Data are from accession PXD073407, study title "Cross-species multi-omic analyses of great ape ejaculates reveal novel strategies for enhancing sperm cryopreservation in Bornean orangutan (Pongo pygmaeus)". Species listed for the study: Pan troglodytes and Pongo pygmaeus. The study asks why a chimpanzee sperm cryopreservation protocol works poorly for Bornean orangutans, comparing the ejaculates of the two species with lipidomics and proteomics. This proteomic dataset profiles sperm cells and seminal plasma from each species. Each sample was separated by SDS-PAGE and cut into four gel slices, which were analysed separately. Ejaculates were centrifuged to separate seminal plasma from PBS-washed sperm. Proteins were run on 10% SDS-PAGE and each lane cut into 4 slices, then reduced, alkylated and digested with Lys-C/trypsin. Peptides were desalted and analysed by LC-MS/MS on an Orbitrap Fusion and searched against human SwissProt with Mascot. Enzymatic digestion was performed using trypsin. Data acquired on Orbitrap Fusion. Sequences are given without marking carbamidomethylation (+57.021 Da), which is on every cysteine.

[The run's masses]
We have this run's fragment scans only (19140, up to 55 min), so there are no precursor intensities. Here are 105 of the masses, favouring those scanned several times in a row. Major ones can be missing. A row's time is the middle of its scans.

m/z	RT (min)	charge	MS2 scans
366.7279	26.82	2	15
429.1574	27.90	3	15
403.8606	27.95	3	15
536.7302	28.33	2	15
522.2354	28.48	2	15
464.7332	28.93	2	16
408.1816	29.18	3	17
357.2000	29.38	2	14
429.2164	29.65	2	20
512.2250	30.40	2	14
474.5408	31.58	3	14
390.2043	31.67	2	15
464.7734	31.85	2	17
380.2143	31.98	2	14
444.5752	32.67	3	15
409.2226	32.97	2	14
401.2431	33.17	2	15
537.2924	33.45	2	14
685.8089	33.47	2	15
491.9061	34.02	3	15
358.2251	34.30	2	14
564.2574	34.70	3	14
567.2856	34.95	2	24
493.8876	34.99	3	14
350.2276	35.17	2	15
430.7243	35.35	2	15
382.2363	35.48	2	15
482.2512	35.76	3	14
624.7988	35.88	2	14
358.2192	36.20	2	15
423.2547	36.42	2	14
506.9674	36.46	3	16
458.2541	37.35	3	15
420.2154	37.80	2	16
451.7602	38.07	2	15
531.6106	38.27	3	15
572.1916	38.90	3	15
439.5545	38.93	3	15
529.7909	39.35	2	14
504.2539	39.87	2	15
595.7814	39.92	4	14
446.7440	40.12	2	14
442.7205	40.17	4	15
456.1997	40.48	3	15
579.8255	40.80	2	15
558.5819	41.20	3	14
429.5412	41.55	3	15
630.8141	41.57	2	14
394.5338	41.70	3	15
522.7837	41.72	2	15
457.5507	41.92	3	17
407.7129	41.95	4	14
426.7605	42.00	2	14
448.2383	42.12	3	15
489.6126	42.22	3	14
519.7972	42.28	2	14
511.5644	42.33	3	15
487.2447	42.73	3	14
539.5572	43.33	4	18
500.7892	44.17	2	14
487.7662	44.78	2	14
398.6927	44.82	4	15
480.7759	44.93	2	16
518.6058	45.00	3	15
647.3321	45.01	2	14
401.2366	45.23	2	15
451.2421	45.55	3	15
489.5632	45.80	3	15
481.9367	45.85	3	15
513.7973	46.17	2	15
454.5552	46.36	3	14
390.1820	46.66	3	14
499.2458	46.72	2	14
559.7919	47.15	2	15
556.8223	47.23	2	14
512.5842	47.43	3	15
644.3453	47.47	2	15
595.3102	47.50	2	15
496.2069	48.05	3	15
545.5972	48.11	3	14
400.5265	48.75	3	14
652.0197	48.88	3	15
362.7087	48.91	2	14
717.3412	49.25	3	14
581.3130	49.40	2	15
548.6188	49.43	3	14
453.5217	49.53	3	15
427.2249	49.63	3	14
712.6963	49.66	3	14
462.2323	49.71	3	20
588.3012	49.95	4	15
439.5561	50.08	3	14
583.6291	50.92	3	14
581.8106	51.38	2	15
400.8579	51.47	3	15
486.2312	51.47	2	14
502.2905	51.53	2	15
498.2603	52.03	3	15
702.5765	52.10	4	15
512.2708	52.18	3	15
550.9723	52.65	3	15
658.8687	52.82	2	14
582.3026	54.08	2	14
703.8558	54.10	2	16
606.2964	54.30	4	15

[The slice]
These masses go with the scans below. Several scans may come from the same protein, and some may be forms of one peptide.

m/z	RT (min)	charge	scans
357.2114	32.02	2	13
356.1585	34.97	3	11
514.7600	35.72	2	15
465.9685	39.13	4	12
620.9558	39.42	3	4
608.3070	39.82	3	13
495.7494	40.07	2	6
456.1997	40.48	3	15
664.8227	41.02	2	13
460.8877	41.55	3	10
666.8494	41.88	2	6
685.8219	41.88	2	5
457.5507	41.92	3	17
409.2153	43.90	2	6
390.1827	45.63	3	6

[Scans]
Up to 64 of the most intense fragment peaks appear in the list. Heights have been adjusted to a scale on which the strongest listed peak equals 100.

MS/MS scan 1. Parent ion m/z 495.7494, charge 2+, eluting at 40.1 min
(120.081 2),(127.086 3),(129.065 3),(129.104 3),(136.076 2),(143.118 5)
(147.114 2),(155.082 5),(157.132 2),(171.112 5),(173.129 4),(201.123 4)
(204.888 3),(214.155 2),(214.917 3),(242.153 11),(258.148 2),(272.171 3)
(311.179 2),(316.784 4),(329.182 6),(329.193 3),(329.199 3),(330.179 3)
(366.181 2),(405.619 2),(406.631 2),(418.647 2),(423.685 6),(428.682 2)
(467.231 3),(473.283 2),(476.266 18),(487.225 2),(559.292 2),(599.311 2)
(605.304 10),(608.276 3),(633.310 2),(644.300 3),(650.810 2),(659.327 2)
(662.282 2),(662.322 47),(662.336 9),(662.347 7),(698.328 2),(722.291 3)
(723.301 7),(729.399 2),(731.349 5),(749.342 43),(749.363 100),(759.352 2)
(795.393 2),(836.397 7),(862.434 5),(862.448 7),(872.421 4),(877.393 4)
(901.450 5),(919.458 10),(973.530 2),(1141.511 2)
Peptide call: AGLSGEFGPR
Probability correct: 0.99
Protein: Actin related protein T2 (ACTRT2, H2PXV4)
Fragment ions: 272.171 [y2 +PR] | 329.193 [y3 +G] | 476.266 [y4 +F] | 605.304 [y5 +E] | 749.363 [y7 +SG] | 862.448 [y8 +L] | 919.458 [y9 +G] | 129.065 [b2 +AG] | 242.153 [b3 +L] | 329.182 [b4 +S] | 662.322 [b7 +GEF] | 731.349 [y7-H2O] | 366.181 [y7-H2O²⁺] | 901.450 [y9-H2O] | 644.300 [b7-H2O] | 214.155 [a3] | 127.086 [internal-GP-CO] | 143.118 [internal-GL-CO] | 155.082 [internal-GP] | 171.112 [internal-GL] | 173.129 [internal-LS-CO] | 201.123 [internal-LS] | 120.081 [imm F]

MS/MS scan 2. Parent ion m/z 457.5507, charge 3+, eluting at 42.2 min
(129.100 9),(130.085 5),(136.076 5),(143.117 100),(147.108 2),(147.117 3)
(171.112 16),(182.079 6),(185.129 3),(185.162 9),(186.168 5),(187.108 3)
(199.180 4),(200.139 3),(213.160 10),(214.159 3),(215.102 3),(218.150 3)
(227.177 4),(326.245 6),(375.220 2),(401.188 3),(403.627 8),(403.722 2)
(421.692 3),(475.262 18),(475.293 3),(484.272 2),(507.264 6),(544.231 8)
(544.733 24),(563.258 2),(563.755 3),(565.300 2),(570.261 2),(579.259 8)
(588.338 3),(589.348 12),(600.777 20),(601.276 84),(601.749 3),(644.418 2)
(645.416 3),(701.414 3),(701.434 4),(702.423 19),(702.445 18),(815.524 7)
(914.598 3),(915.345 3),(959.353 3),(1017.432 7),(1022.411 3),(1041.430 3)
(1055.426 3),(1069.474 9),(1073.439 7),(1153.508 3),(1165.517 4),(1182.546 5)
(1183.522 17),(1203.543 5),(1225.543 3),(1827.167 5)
Peptide call: GILAADESTGSIAK plus a calcium ion in place of two protons (+37.947 Da), site not determined
Probability correct: 0.25
Protein: Fructose-bisphosphate aldolase A (ALDOA, A5A6I5), if the peptide is right
Fragment ions: 218.150 [y2 +AK] | 475.293 [y5 +GSI] | 544.231 [y11²⁺] | 600.777 [y12²⁺ +L] | 171.112 [b2 +GI] | 1153.508 [b12] | 130.085 [y1-NH3] | 200.139 [y2-H2O] | 1182.546 [y12-H2O] | 1183.522 [y12-NH3] | 1022.411 [b11-H2O] | 143.117 [a2]

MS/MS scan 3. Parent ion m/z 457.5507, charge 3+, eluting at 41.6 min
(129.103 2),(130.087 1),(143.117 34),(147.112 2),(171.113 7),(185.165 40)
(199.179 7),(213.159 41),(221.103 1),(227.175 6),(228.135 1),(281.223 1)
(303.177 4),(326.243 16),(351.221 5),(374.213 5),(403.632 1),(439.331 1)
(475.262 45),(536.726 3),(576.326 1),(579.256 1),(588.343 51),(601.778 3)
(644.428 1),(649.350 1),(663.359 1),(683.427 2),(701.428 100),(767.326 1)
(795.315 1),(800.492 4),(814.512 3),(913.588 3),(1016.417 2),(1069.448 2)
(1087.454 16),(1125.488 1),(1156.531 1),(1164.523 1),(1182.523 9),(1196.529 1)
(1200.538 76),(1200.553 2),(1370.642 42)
Peptide call: GILAADESTGSIAK and a calcium ion in place of two protons (+37.947 Da), position not fixed by the fragments
Probability correct: 0.40
Protein: Fructose-bisphosphate aldolase A (ALDOA, A5A6I5), if the peptide is right
Fragment ions: 147.112 [y1 +K] | 663.359 [y7] | 1016.417 [y10 +ADE(ca)] | 1087.454 [y11 +A] | 1200.538 [y12 +L] | 171.113 [b2 +GI] | 795.315 [b8] | 129.103 [y1-H2O] | 130.087 [y1-NH3] | 1069.448 [y11-H2O] | 1182.523 [y12-H2O] | 143.117 [a2] | 767.326 [a8] | 1370.642 [prec]

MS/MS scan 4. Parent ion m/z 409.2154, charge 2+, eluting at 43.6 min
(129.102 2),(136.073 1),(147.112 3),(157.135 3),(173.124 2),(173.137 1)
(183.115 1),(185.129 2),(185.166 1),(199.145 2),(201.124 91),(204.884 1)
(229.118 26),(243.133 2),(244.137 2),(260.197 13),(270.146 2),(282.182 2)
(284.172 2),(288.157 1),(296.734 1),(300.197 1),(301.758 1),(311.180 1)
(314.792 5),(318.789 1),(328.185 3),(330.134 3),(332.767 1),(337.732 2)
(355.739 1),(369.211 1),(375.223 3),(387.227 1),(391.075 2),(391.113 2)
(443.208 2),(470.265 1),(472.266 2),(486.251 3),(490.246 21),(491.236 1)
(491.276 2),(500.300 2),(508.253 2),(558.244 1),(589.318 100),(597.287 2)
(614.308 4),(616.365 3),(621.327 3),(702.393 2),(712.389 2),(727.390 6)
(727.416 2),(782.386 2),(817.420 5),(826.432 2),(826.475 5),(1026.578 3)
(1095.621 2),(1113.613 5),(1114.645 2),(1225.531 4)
Peptide call: DLVDDIK
Probability correct: 0.99
Protein: Actin related protein T2 (ACTRT2, H2PXV4)
Fragment ions: 147.112 [y1 +K] | 260.197 [y2 +I] | 375.223 [y3 +D] | 490.246 [y4 +D] | 589.318 [y5 +V] | 702.393 [y6 +L] | 229.118 [b2 +DL] | 328.185 [b3 +V] | 443.208 [b4 +D] | 558.244 [b5 +D] | 129.102 [y1-H2O] | 201.124 [a2] | 300.197 [a3]

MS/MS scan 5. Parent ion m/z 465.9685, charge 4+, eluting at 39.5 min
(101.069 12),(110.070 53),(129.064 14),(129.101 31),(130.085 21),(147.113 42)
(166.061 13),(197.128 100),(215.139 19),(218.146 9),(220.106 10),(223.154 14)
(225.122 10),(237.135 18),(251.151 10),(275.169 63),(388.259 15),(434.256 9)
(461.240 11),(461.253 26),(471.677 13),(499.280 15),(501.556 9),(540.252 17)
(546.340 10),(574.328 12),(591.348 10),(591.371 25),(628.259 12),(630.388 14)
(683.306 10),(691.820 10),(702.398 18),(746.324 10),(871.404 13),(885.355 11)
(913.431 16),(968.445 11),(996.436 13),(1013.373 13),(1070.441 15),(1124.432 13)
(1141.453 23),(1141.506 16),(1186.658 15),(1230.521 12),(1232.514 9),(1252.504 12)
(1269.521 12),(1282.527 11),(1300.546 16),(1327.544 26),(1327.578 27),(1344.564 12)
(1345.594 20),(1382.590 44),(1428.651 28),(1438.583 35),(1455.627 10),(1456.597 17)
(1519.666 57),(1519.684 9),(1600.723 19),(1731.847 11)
Peptide call: unassigned

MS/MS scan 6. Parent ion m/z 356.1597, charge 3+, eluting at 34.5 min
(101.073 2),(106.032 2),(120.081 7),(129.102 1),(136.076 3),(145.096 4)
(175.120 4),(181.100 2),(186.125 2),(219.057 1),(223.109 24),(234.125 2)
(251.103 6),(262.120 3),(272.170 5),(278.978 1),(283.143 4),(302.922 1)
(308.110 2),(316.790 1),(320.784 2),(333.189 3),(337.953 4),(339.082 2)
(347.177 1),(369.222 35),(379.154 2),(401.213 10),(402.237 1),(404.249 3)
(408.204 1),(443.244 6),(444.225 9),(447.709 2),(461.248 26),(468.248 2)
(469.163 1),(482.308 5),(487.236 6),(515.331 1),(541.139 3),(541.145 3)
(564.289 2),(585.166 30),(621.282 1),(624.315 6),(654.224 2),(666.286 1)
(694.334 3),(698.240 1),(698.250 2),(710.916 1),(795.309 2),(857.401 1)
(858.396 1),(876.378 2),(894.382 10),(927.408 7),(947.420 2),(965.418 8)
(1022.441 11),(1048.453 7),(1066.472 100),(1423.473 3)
Peptide call: TAVCDIPPR with a potassium ion in place of a proton (+37.956 Da) (unlocalised)
Probability correct: 0.90
Protein: Tubulin beta chain (TUBB, Q7JJU6) (or a close relative)
Fragment ions: 175.120 [y1 +R] | 272.170 [y2 +P] | 369.222 [y3 +P] | 482.308 [y4 +I] | 894.382 [y7 +VCD(k)] | 965.418 [y8 +A] | 585.166 [b5] | 698.250 [b6 +I] | 795.309 [b7 +P] | 876.378 [y7-H2O] | 947.420 [y8-H2O] | 145.096 [a2] | 1066.472 [prec]

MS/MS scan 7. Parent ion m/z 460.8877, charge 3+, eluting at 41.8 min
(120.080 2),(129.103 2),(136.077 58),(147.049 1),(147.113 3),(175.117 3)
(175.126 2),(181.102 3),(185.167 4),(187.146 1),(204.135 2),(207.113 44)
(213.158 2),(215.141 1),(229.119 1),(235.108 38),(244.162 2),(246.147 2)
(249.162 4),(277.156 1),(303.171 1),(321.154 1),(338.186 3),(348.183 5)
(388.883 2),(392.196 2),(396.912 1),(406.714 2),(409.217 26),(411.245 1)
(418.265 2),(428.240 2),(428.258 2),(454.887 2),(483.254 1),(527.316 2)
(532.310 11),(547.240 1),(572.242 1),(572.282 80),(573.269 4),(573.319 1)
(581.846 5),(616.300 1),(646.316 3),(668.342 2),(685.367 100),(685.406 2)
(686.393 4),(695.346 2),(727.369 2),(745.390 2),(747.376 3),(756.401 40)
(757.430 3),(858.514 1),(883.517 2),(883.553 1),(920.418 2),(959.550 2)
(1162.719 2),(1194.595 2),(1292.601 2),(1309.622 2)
Peptide call: ADDGRPFPQVIK plus a calcium ion in place of two protons (+37.947 Da), site not determined
Probability correct: 0.30
Protein: Fructose-bisphosphate aldolase A (ALDOA, A5A6I5), if the peptide is right
Fragment ions: 147.113 [y1 +K] | 244.162 [y4²⁺ +QVI] | 1194.595 [y10] | 1309.622 [y11 +D] | 129.103 [y1-H2O] | 1292.601 [y11-NH3] | 646.316 [y11-H2O²⁺] | 454.887 [prec-H2O³⁺] | 120.080 [imm F]

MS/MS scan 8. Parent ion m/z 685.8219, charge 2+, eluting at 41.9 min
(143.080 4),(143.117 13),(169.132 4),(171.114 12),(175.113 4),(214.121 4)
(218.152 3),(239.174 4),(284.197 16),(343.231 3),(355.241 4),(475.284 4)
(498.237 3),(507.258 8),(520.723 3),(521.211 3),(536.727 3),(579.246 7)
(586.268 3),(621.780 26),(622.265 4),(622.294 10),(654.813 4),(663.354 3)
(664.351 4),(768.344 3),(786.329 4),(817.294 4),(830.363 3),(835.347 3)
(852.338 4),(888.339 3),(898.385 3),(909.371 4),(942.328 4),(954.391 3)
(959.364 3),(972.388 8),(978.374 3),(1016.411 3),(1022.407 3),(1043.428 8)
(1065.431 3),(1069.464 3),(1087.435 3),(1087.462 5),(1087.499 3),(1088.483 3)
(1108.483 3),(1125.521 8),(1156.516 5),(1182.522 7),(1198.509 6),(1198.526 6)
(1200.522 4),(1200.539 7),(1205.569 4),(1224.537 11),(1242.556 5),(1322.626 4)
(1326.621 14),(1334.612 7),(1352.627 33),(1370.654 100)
Peptide call: GILAADESTGSIAK plus a calcium ion in place of two protons (+37.947 Da), site not determined
Probability correct: 0.90
Protein: Fructose-bisphosphate aldolase A (ALDOA, A5A6I5)
Fragment ions: 218.152 [y2 +AK] | 475.284 [y5 +GSI] | 830.363 [y8 +E(ca)ST] | 1016.411 [y10 +AD] | 1087.462 [y11 +A] | 1200.539 [y12 +L] | 171.114 [b2 +GI] | 284.197 [b3 +L] | 1224.537 [b13] | 1069.464 [y11-H2O] | 1182.522 [y12-H2O] | 1022.407 [b11-H2O] | 143.117 [a2] | 1370.654 [prec]

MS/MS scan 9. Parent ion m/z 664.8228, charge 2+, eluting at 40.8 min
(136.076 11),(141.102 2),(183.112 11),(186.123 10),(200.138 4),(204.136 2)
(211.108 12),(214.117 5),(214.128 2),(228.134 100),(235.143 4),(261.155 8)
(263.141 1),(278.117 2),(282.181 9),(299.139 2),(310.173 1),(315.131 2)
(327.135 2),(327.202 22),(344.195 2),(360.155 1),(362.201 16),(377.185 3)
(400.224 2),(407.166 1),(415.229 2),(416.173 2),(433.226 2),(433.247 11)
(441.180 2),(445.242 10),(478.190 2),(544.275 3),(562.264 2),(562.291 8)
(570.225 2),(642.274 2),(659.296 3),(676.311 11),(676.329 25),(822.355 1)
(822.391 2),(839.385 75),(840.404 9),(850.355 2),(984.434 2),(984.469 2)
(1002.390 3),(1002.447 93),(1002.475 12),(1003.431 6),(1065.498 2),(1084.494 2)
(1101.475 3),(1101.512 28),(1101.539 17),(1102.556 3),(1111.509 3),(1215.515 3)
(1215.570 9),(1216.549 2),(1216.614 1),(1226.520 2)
Peptide call: INVYYNEATGGK
Probability correct: 0.99
Protein: a variant or close relative of Tubulin beta chain (TUBB, Q7JJU6)
Fragment ions: 204.136 [y2 +GK] | 261.155 [y3 +G] | 362.201 [y4 +T] | 433.247 [y5 +A] | 562.291 [y6 +E] | 676.329 [y7 +N] | 839.385 [y8 +Y] | 1002.447 [y9 +Y] | 1101.512 [y10 +V] | 1215.570 [y11 +N] | 228.134 [b2 +IN] | 327.202 [b3 +V] | 186.123 [y2-H2O] | 344.195 [y4-H2O] | 415.229 [y5-H2O] | 544.275 [y6-H2O] | 659.296 [y7-NH3] | 822.355 [y8-NH3] | 984.434 [y9-H2O] | 1084.494 [y10-NH3] | 211.108 [b2-NH3] | 310.173 [b3-NH3] | 200.138 [a2] | 214.117 [internal-NV] | 235.143 [internal-VY-CO] | 263.141 [internal-VY] | 299.139 [internal-YY-CO] | 315.131 [internal-NEA] | 327.135 [internal-YY] | 441.180 [internal-YYN] | 478.190 [internal-YNEA] | 136.076 [imm Y]

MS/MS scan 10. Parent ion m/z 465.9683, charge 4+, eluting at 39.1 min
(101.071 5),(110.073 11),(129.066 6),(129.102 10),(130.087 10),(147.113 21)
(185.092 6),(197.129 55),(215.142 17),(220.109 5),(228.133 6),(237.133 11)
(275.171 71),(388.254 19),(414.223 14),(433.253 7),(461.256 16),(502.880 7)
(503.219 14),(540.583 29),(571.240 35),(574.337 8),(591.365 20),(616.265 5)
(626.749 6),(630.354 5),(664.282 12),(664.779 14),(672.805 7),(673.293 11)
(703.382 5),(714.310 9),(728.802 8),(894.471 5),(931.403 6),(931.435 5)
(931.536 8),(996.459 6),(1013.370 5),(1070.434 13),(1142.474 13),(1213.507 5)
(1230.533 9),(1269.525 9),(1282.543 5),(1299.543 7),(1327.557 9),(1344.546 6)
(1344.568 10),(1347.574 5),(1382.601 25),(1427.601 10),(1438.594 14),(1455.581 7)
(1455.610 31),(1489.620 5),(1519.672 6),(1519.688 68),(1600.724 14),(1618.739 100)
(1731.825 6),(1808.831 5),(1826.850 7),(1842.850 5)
Peptide call: no peptide assigned

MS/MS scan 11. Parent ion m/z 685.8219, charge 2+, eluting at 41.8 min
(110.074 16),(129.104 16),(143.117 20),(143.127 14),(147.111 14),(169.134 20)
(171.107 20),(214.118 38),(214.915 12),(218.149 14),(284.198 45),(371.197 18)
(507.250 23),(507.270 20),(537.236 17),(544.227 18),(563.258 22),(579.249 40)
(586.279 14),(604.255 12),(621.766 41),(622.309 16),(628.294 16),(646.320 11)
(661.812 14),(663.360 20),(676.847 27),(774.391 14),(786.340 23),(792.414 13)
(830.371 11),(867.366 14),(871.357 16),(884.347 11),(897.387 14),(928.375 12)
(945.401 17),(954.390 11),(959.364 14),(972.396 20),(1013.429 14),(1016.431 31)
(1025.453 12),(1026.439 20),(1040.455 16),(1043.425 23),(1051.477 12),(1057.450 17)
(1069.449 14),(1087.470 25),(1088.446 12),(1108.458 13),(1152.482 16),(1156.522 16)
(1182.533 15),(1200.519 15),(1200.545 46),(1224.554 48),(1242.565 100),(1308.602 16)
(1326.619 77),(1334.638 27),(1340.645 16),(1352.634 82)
Same precursor as scan 8 and at about the same time. A modification may sit on another residue here, which would move the fragments between the two sites. Recurring here: scan 8's b3, b13, y2, y10, y11 and y12.
Peptide call: GILAADESTGSIAK and a calcium ion in place of two protons (+37.947 Da), position not fixed by the fragments
Probability correct: 0.90
Protein: Fructose-bisphosphate aldolase A (ALDOA, A5A6I5)
Fragment ions: 147.111 [y1 +K] | 218.149 [y2 +A] | 663.360 [y7] | 792.414 [y8 +E] | 945.401 [y9 +D(ca)] | 1016.431 [y10 +A] | 1087.470 [y11 +A] | 544.227 [y11²⁺] | 1200.545 [y12 +L] | 284.198 [b3 +GIL] | 579.249 [b6 +AAD(ca)] | 1224.554 [b13] | 129.104 [y1-H2O] | 774.391 [y8-H2O] | 928.375 [y9-NH3] | 1069.449 [y11-H2O] | 1182.533 [y12-H2O] | 143.117 [a2]

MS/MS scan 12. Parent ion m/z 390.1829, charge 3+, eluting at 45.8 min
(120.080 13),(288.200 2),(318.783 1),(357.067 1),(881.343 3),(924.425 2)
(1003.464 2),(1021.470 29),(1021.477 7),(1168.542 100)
Peptide call: FPGQLNADLR with a calcium ion in place of two protons (+37.947 Da); the site is not settled
Probability correct: 0.40
Protein: Tubulin beta chain (TUBB, Q7JJU6) (or a close relative), if the peptide is right
Fragment ions: 288.200 [y2 +LR] | 924.425 [y8] | 1021.477 [y9 +P] | 881.343 [b8] | 1003.464 [y9-H2O] | 1168.542 [prec] | 120.080 [imm F]

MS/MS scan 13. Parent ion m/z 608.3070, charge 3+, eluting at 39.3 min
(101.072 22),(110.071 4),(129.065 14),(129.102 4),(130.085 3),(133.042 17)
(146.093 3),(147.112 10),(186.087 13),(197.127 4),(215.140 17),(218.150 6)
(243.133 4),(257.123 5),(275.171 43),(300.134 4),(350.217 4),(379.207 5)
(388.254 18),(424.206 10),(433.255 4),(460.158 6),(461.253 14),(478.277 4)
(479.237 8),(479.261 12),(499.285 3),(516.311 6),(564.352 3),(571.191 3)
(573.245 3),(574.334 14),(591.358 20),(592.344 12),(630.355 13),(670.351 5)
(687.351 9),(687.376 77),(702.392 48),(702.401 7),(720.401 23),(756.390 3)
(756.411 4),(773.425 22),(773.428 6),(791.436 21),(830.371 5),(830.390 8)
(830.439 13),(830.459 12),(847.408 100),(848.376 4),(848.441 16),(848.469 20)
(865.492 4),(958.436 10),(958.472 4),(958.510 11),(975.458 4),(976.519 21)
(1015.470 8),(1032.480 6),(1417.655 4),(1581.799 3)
Peptide call: EIVHIQAGQCGNQIGAK
Probability correct: 0.50
Could also be: EIVHLQAGQCGNQIGAK (0.50)
Protein: Tubulin beta chain (TUBB, Q7JJU6)
Fragment ions (best match): 147.112 [y1 +K] | 218.150 [y2 +A] | 275.171 [y3 +G] | 388.254 [y4 +I] | 516.311 [y5 +Q] | 630.355 [y6 +N] | 687.376 [y7 +G] | 847.408 [y8 +C] | 424.206 [y8²⁺] | 975.458 [y9 +Q] | 1032.480 [y10 +G] | 243.133 [b2 +EI] | 479.261 [b4 +VH] | 592.344 [b5 +I] | 720.401 [b6 +Q] | 791.436 [b7 +A] | 848.469 [b8 +G] | 976.519 [b9 +Q] | 129.102 [y1-H2O] | 130.085 [y1-NH3] | 499.285 [y5-NH3] | 670.351 [y7-NH3] | 958.436 [y9-NH3] | 1015.470 [y10-NH3] | 461.253 [b4-H2O] | 574.334 [b5-H2O] | 702.392 [b6-H2O] | 773.428 [b7-H2O] | 830.459 [b8-H2O] | 958.510 [b9-H2O] | 1417.655 [b13-H2O] | 215.140 [a2] | 564.352 [a5] | 129.065 [internal-AG] | 186.087 [internal-GQ] | 257.123 [internal-QAG] | 350.217 [internal-IVH] | 379.207 [internal-HIQ] | 460.158 [internal-QCGN] | 478.277 [internal-VHIQ] | 101.072 [imm Q] | 110.071 [imm H] | 133.042 [imm C(cam)]

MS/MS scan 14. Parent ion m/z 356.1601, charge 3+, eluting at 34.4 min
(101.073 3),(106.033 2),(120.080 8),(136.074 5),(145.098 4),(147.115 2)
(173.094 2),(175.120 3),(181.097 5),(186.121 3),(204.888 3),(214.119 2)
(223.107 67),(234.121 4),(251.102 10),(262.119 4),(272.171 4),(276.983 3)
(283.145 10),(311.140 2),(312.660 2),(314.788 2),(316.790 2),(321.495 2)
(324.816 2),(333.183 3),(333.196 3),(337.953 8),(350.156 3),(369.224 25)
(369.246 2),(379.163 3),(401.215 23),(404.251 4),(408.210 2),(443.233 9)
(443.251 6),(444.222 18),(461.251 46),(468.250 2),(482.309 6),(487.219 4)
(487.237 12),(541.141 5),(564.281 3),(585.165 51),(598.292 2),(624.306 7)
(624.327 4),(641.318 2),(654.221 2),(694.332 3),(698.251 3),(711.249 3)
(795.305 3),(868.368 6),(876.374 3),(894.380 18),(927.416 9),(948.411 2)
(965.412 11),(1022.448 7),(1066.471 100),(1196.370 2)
The same precursor as scan 6 and at about the same time. Shared peaks include that scan's b6, b7, y1, y2, y3, y4, y7 and y8.
Peptide call: TAVCDIPPR with a potassium ion in place of a proton (+37.956 Da); the site is not settled
Probability correct: 0.90
Protein: Tubulin beta chain (TUBB, Q7JJU6) (or a close relative)
Fragment ions: 175.120 [y1 +R] | 272.171 [y2 +P] | 369.224 [y3 +P] | 482.309 [y4 +I] | 894.380 [y7 +VCD(k)] | 965.412 [y8 +A] | 173.094 [b2 +TA] | 585.165 [b5 +VCD(k)] | 698.251 [b6 +I] | 795.305 [b7 +P] | 876.374 [y7-H2O] | 948.411 [y8-NH3] | 145.098 [a2] | 350.156 [prec-H2O³⁺] | 1066.471 [prec]

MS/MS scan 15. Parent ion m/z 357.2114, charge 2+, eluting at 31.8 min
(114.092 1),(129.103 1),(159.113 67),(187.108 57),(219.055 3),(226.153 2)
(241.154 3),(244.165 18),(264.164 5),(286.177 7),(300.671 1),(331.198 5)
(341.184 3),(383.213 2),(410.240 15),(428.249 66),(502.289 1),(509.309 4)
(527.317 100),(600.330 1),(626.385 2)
Peptide call: SVVPSPK
Probability correct: 0.99
Protein: Tubulin beta chain (TUBB, Q7JJU6)
Fragment ions: 244.165 [y2 +PK] | 331.198 [y3 +S] | 428.249 [y4 +P] | 527.317 [y5 +V] | 264.164 [y5²⁺] | 626.385 [y6 +V] | 187.108 [b2 +SV] | 286.177 [b3 +V] | 129.103 [y1-H2O] | 226.153 [y2-H2O] | 410.240 [y4-H2O] | 509.309 [y5-H2O] | 159.113 [a2]

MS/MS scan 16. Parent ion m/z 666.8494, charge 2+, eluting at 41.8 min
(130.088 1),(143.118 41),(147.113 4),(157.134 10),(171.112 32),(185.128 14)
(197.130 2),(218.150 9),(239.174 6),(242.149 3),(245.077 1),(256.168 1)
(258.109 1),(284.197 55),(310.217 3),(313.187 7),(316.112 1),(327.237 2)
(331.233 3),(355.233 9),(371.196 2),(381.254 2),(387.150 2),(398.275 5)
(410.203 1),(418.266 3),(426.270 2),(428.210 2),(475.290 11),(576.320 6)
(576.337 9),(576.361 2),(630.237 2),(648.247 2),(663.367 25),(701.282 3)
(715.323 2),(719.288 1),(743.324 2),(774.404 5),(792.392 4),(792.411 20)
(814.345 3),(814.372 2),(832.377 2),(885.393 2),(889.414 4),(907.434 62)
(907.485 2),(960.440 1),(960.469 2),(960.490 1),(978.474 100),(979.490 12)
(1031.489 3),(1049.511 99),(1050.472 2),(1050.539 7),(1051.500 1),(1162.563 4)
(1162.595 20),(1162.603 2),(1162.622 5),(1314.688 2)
Against scan 8, the neutral mass is about 37.95 Da lighter. Shared peaks include scan 8's b2, b3, y2 and y5. Moved by the same mass: that scan's y8 to 792.411, y10 to 978.474, y11 to 1049.511, y12 to 1162.595.
Peptide call: GILAADESTGSIAK
Probability correct: 0.99
Protein: Fructose-bisphosphate aldolase A (ALDOA, A5A6I5)
Fragment ions: 147.113 [y1 +K] | 218.150 [y2 +A] | 331.233 [y3 +I] | 418.266 [y4 +S] | 475.290 [y5 +G] | 576.337 [y6 +T] | 663.367 [y7 +S] | 792.411 [y8 +E] | 907.434 [y9 +D] | 978.474 [y10 +A] | 1049.511 [y11 +A] | 1162.595 [y12 +L] | 171.112 [b2 +GI] | 284.197 [b3 +L] | 355.233 [b4 +A] | 426.270 [b5 +A] | 130.088 [y1-NH3] | 774.404 [y8-H2O] | 889.414 [y9-H2O] | 960.469 [y10-H2O] | 1031.489 [y11-H2O] | 143.118 [a2] | 327.237 [a4] | 398.275 [a5] | 157.134 [internal-LA-CO] | 185.128 [internal-LA] | 245.077 [internal-DE] | 256.168 [internal-LAA] | 258.109 [internal-AAD] | 316.112 [internal-ADE] | 387.150 [internal-AADE]

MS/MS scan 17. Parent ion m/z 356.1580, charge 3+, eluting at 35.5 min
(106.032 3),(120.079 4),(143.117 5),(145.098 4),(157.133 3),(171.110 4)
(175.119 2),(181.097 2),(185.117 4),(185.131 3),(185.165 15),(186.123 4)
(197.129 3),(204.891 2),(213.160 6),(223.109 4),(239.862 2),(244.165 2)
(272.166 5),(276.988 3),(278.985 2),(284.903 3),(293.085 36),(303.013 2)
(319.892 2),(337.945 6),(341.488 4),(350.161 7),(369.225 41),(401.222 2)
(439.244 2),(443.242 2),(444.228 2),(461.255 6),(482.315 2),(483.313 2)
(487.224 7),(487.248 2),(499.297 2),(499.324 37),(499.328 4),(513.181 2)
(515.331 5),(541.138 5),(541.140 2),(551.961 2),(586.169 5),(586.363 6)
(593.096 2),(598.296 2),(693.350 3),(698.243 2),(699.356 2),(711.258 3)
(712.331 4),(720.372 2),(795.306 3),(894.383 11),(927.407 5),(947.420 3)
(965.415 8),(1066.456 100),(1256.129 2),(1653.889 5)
The same precursor as scan 6. A modification may sit on another residue here, which would move the fragments between the two sites. Shared peaks include scan 6's b6, b7, y1, y3, y4, y7 and y8.
Peptide call: TAVCDIPPR plus a calcium ion in place of two protons (+37.947 Da), site not determined
Probability correct: 0.90
Protein: Tubulin beta chain (TUBB, Q7JJU6) (or a close relative)
Fragment ions: 175.119 [y1 +R] | 369.225 [y3 +PP] | 185.117 [y3²⁺] | 482.315 [y4 +I] | 894.383 [y7 +VCD(ca)] | 965.415 [y8 +A] | 698.243 [b6] | 795.306 [b7 +P] | 947.420 [y8-H2O] | 145.098 [a2] | 244.165 [a3] | 350.161 [prec-H2O³⁺]

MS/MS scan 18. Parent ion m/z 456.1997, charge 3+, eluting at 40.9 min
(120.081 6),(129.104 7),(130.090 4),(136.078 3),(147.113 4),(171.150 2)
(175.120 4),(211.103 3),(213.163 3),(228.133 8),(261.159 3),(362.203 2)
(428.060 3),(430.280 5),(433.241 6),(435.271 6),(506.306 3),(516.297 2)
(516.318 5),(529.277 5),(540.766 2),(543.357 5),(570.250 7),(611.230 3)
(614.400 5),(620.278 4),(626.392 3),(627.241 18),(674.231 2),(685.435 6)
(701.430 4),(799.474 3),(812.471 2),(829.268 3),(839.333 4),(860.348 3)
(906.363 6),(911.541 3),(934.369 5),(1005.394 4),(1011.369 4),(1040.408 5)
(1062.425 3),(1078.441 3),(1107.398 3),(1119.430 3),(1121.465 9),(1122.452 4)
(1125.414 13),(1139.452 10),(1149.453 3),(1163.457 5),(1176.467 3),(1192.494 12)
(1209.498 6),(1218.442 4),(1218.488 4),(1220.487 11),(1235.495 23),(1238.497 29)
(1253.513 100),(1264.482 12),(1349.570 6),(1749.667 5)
Against scan 9, this peptide measures about 37.95 Da heavier. The peaks in common include that scan's b2, y3, y4 and y5. Moved by the same mass: scan 9's y9 to 1040.408, y10 to 1139.452, y11 to 1253.513.
Peptide call: INVYYNEATGGK + a calcium ion in place of two protons (+37.947 Da) (site open)
Probability correct: 0.90
Protein: a variant or close relative of Tubulin beta chain (TUBB, Q7JJU6)
Fragment ions: 147.113 [y1 +K] | 261.159 [y3 +GG] | 362.203 [y4 +T] | 433.241 [y5 +A] | 1040.408 [y9] | 1139.452 [y10 +V] | 1253.513 [y11 +N] | 228.133 [b2 +IN] | 934.369 [b7] | 1005.394 [b8 +A] | 1163.457 [b10 +TG] | 1220.487 [b11 +G] | 129.104 [y1-H2O] | 1121.465 [y10-H2O] | 1122.452 [y10-NH3] | 1235.495 [y11-H2O] | 906.363 [a7] | 1192.494 [a11] | 136.078 [imm Y]

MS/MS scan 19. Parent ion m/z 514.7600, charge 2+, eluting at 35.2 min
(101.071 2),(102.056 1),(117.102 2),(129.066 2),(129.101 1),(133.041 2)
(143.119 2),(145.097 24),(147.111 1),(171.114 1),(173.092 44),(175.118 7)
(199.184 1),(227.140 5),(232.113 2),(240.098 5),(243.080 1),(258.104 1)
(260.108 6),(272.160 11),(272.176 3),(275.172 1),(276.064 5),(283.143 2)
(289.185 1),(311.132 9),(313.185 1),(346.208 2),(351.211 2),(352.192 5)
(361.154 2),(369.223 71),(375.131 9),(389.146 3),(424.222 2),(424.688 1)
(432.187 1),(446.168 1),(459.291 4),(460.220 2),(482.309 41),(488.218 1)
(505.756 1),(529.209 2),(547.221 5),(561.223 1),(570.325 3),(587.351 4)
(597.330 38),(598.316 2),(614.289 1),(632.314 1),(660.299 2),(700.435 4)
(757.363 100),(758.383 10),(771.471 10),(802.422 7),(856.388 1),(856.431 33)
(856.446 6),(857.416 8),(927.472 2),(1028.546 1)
Compared with scan 17, the neutral mass is about 37.95 Da lighter. The peaks in common include that scan's y1, y3 and y4. Shifted by that mass: that scan's b6 to 660.299, b7 to 757.363, y7 to 856.431, y8 to 927.472.
Peptide call: TAVCDIPPR
Probability correct: 0.99
Protein: Tubulin beta chain (TUBB, Q7JJU6) (or a close relative)
Fragment ions: 175.118 [y1 +R] | 272.176 [y2 +P] | 369.223 [y3 +P] | 482.309 [y4 +I] | 597.330 [y5 +D] | 856.431 [y7 +VC] | 927.472 [y8 +A] | 173.092 [b2 +TA] | 272.160 [b3 +V] | 432.187 [b4 +C] | 547.221 [b5 +D] | 660.299 [b6 +I] | 757.363 [b7 +P] | 351.211 [y3-H2O] | 352.192 [y3-NH3] | 529.209 [b5-H2O] | 145.097 [a2] | 505.756 [prec-H2O²⁺] | 143.119 [internal-AV-CO] | 171.114 [internal-AV] | 260.108 [internal-VC] | 276.064 [internal-CD] | 375.131 [internal-VCD] | 389.146 [internal-CDI] | 446.168 [internal-AVCD] | 488.218 [internal-VCDI]

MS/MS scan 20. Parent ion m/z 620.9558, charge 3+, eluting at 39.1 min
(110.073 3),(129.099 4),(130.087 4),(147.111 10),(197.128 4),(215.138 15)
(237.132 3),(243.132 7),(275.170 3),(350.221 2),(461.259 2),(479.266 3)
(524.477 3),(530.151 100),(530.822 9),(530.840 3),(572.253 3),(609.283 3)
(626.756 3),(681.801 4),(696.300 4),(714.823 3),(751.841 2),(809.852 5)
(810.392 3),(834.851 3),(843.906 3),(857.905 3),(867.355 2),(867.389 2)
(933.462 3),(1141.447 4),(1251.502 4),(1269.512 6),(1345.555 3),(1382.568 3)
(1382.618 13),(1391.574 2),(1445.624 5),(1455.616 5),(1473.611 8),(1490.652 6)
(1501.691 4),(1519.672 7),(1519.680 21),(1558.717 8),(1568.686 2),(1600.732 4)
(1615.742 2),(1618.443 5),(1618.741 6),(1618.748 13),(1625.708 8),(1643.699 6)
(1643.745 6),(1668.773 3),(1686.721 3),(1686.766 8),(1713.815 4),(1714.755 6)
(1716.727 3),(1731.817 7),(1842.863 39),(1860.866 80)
Peptide call: unidentified

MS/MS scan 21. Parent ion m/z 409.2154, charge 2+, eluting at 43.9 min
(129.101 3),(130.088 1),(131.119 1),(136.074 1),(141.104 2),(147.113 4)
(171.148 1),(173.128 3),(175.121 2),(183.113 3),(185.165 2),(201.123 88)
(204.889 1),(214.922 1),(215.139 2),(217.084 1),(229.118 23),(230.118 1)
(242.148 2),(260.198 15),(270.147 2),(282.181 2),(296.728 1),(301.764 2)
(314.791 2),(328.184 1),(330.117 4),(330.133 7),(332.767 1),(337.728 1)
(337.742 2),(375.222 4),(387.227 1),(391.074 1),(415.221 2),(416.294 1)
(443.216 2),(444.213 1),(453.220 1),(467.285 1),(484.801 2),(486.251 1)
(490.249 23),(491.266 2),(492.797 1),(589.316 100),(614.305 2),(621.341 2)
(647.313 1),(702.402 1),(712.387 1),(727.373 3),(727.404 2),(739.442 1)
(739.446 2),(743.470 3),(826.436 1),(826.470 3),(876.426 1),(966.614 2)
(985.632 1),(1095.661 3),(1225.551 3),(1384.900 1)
The same precursor as scan 4 and at about the same time. Shared peaks include that scan's b3, b4, y1, y2, y3, y4, y5 and y6.
Peptide call: DLVDDIK
Probability correct: 0.99
Protein: Actin related protein T2 (ACTRT2, H2PXV4)
Fragment ions: 147.113 [y1 +K] | 260.198 [y2 +I] | 375.222 [y3 +D] | 490.249 [y4 +D] | 589.316 [y5 +V] | 702.402 [y6 +L] | 229.118 [b2 +DL] | 328.184 [b3 +V] | 443.216 [b4 +D] | 129.101 [y1-H2O] | 130.088 [y1-NH3] | 201.123 [a2] | 415.221 [a4]

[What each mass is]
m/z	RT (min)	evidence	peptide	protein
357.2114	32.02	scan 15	SVVPSPK	TUBB
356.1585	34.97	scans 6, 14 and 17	TAVCDIPPR with a potassium ion in place of a proton (+37.956 Da) (unlocalised)	TUBB (or a close relative)
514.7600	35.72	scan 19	TAVCDIPPR	TUBB (or a close relative)
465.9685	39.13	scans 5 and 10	not assigned	-
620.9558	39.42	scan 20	not assigned	-
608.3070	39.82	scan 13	EIVHIQAGQCGNQIGAK (I or L uncertain)	TUBB
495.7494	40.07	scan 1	AGLSGEFGPR	ACTRT2
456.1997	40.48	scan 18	INVYYNEATGGK, carrying a calcium ion in place of two protons (+37.947 Da) at an undetermined site	a variant or close relative of TUBB
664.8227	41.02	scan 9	INVYYNEATGGK	a variant or close relative of TUBB
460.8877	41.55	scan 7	ADDGRPFPQVIK plus a calcium ion in place of two protons (+37.947 Da), site not determined (only a guess)	ALDOA, if the peptide is right
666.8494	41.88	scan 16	GILAADESTGSIAK	ALDOA
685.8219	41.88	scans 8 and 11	GILAADESTGSIAK with a calcium ion in place of two protons (+37.947 Da) (unlocalised)	ALDOA
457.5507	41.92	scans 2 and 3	GILAADESTGSIAK plus a calcium ion in place of two protons (+37.947 Da), site not determined (only a guess)	ALDOA, if the peptide is right
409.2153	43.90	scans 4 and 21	DLVDDIK	ACTRT2
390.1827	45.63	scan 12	FPGQLNADLR and a calcium ion in place of two protons (+37.947 Da), position not fixed by the fragments (only a guess)	TUBB (or a close relative), if the peptide is right

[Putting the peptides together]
- Scans 1, 4 and 21: 2 peptides of Actin related protein T2 (ACTRT2, H2PXV4). These scans cover residues 23-32 and 211-217 of its 377 residues.
- Scans 6, 9, 13, 14, 15, 17, 18 and 19: 4 peptides of Tubulin beta chain (TUBB, Q7JJU6) or of its close relatives. Scan 12 may belong here too.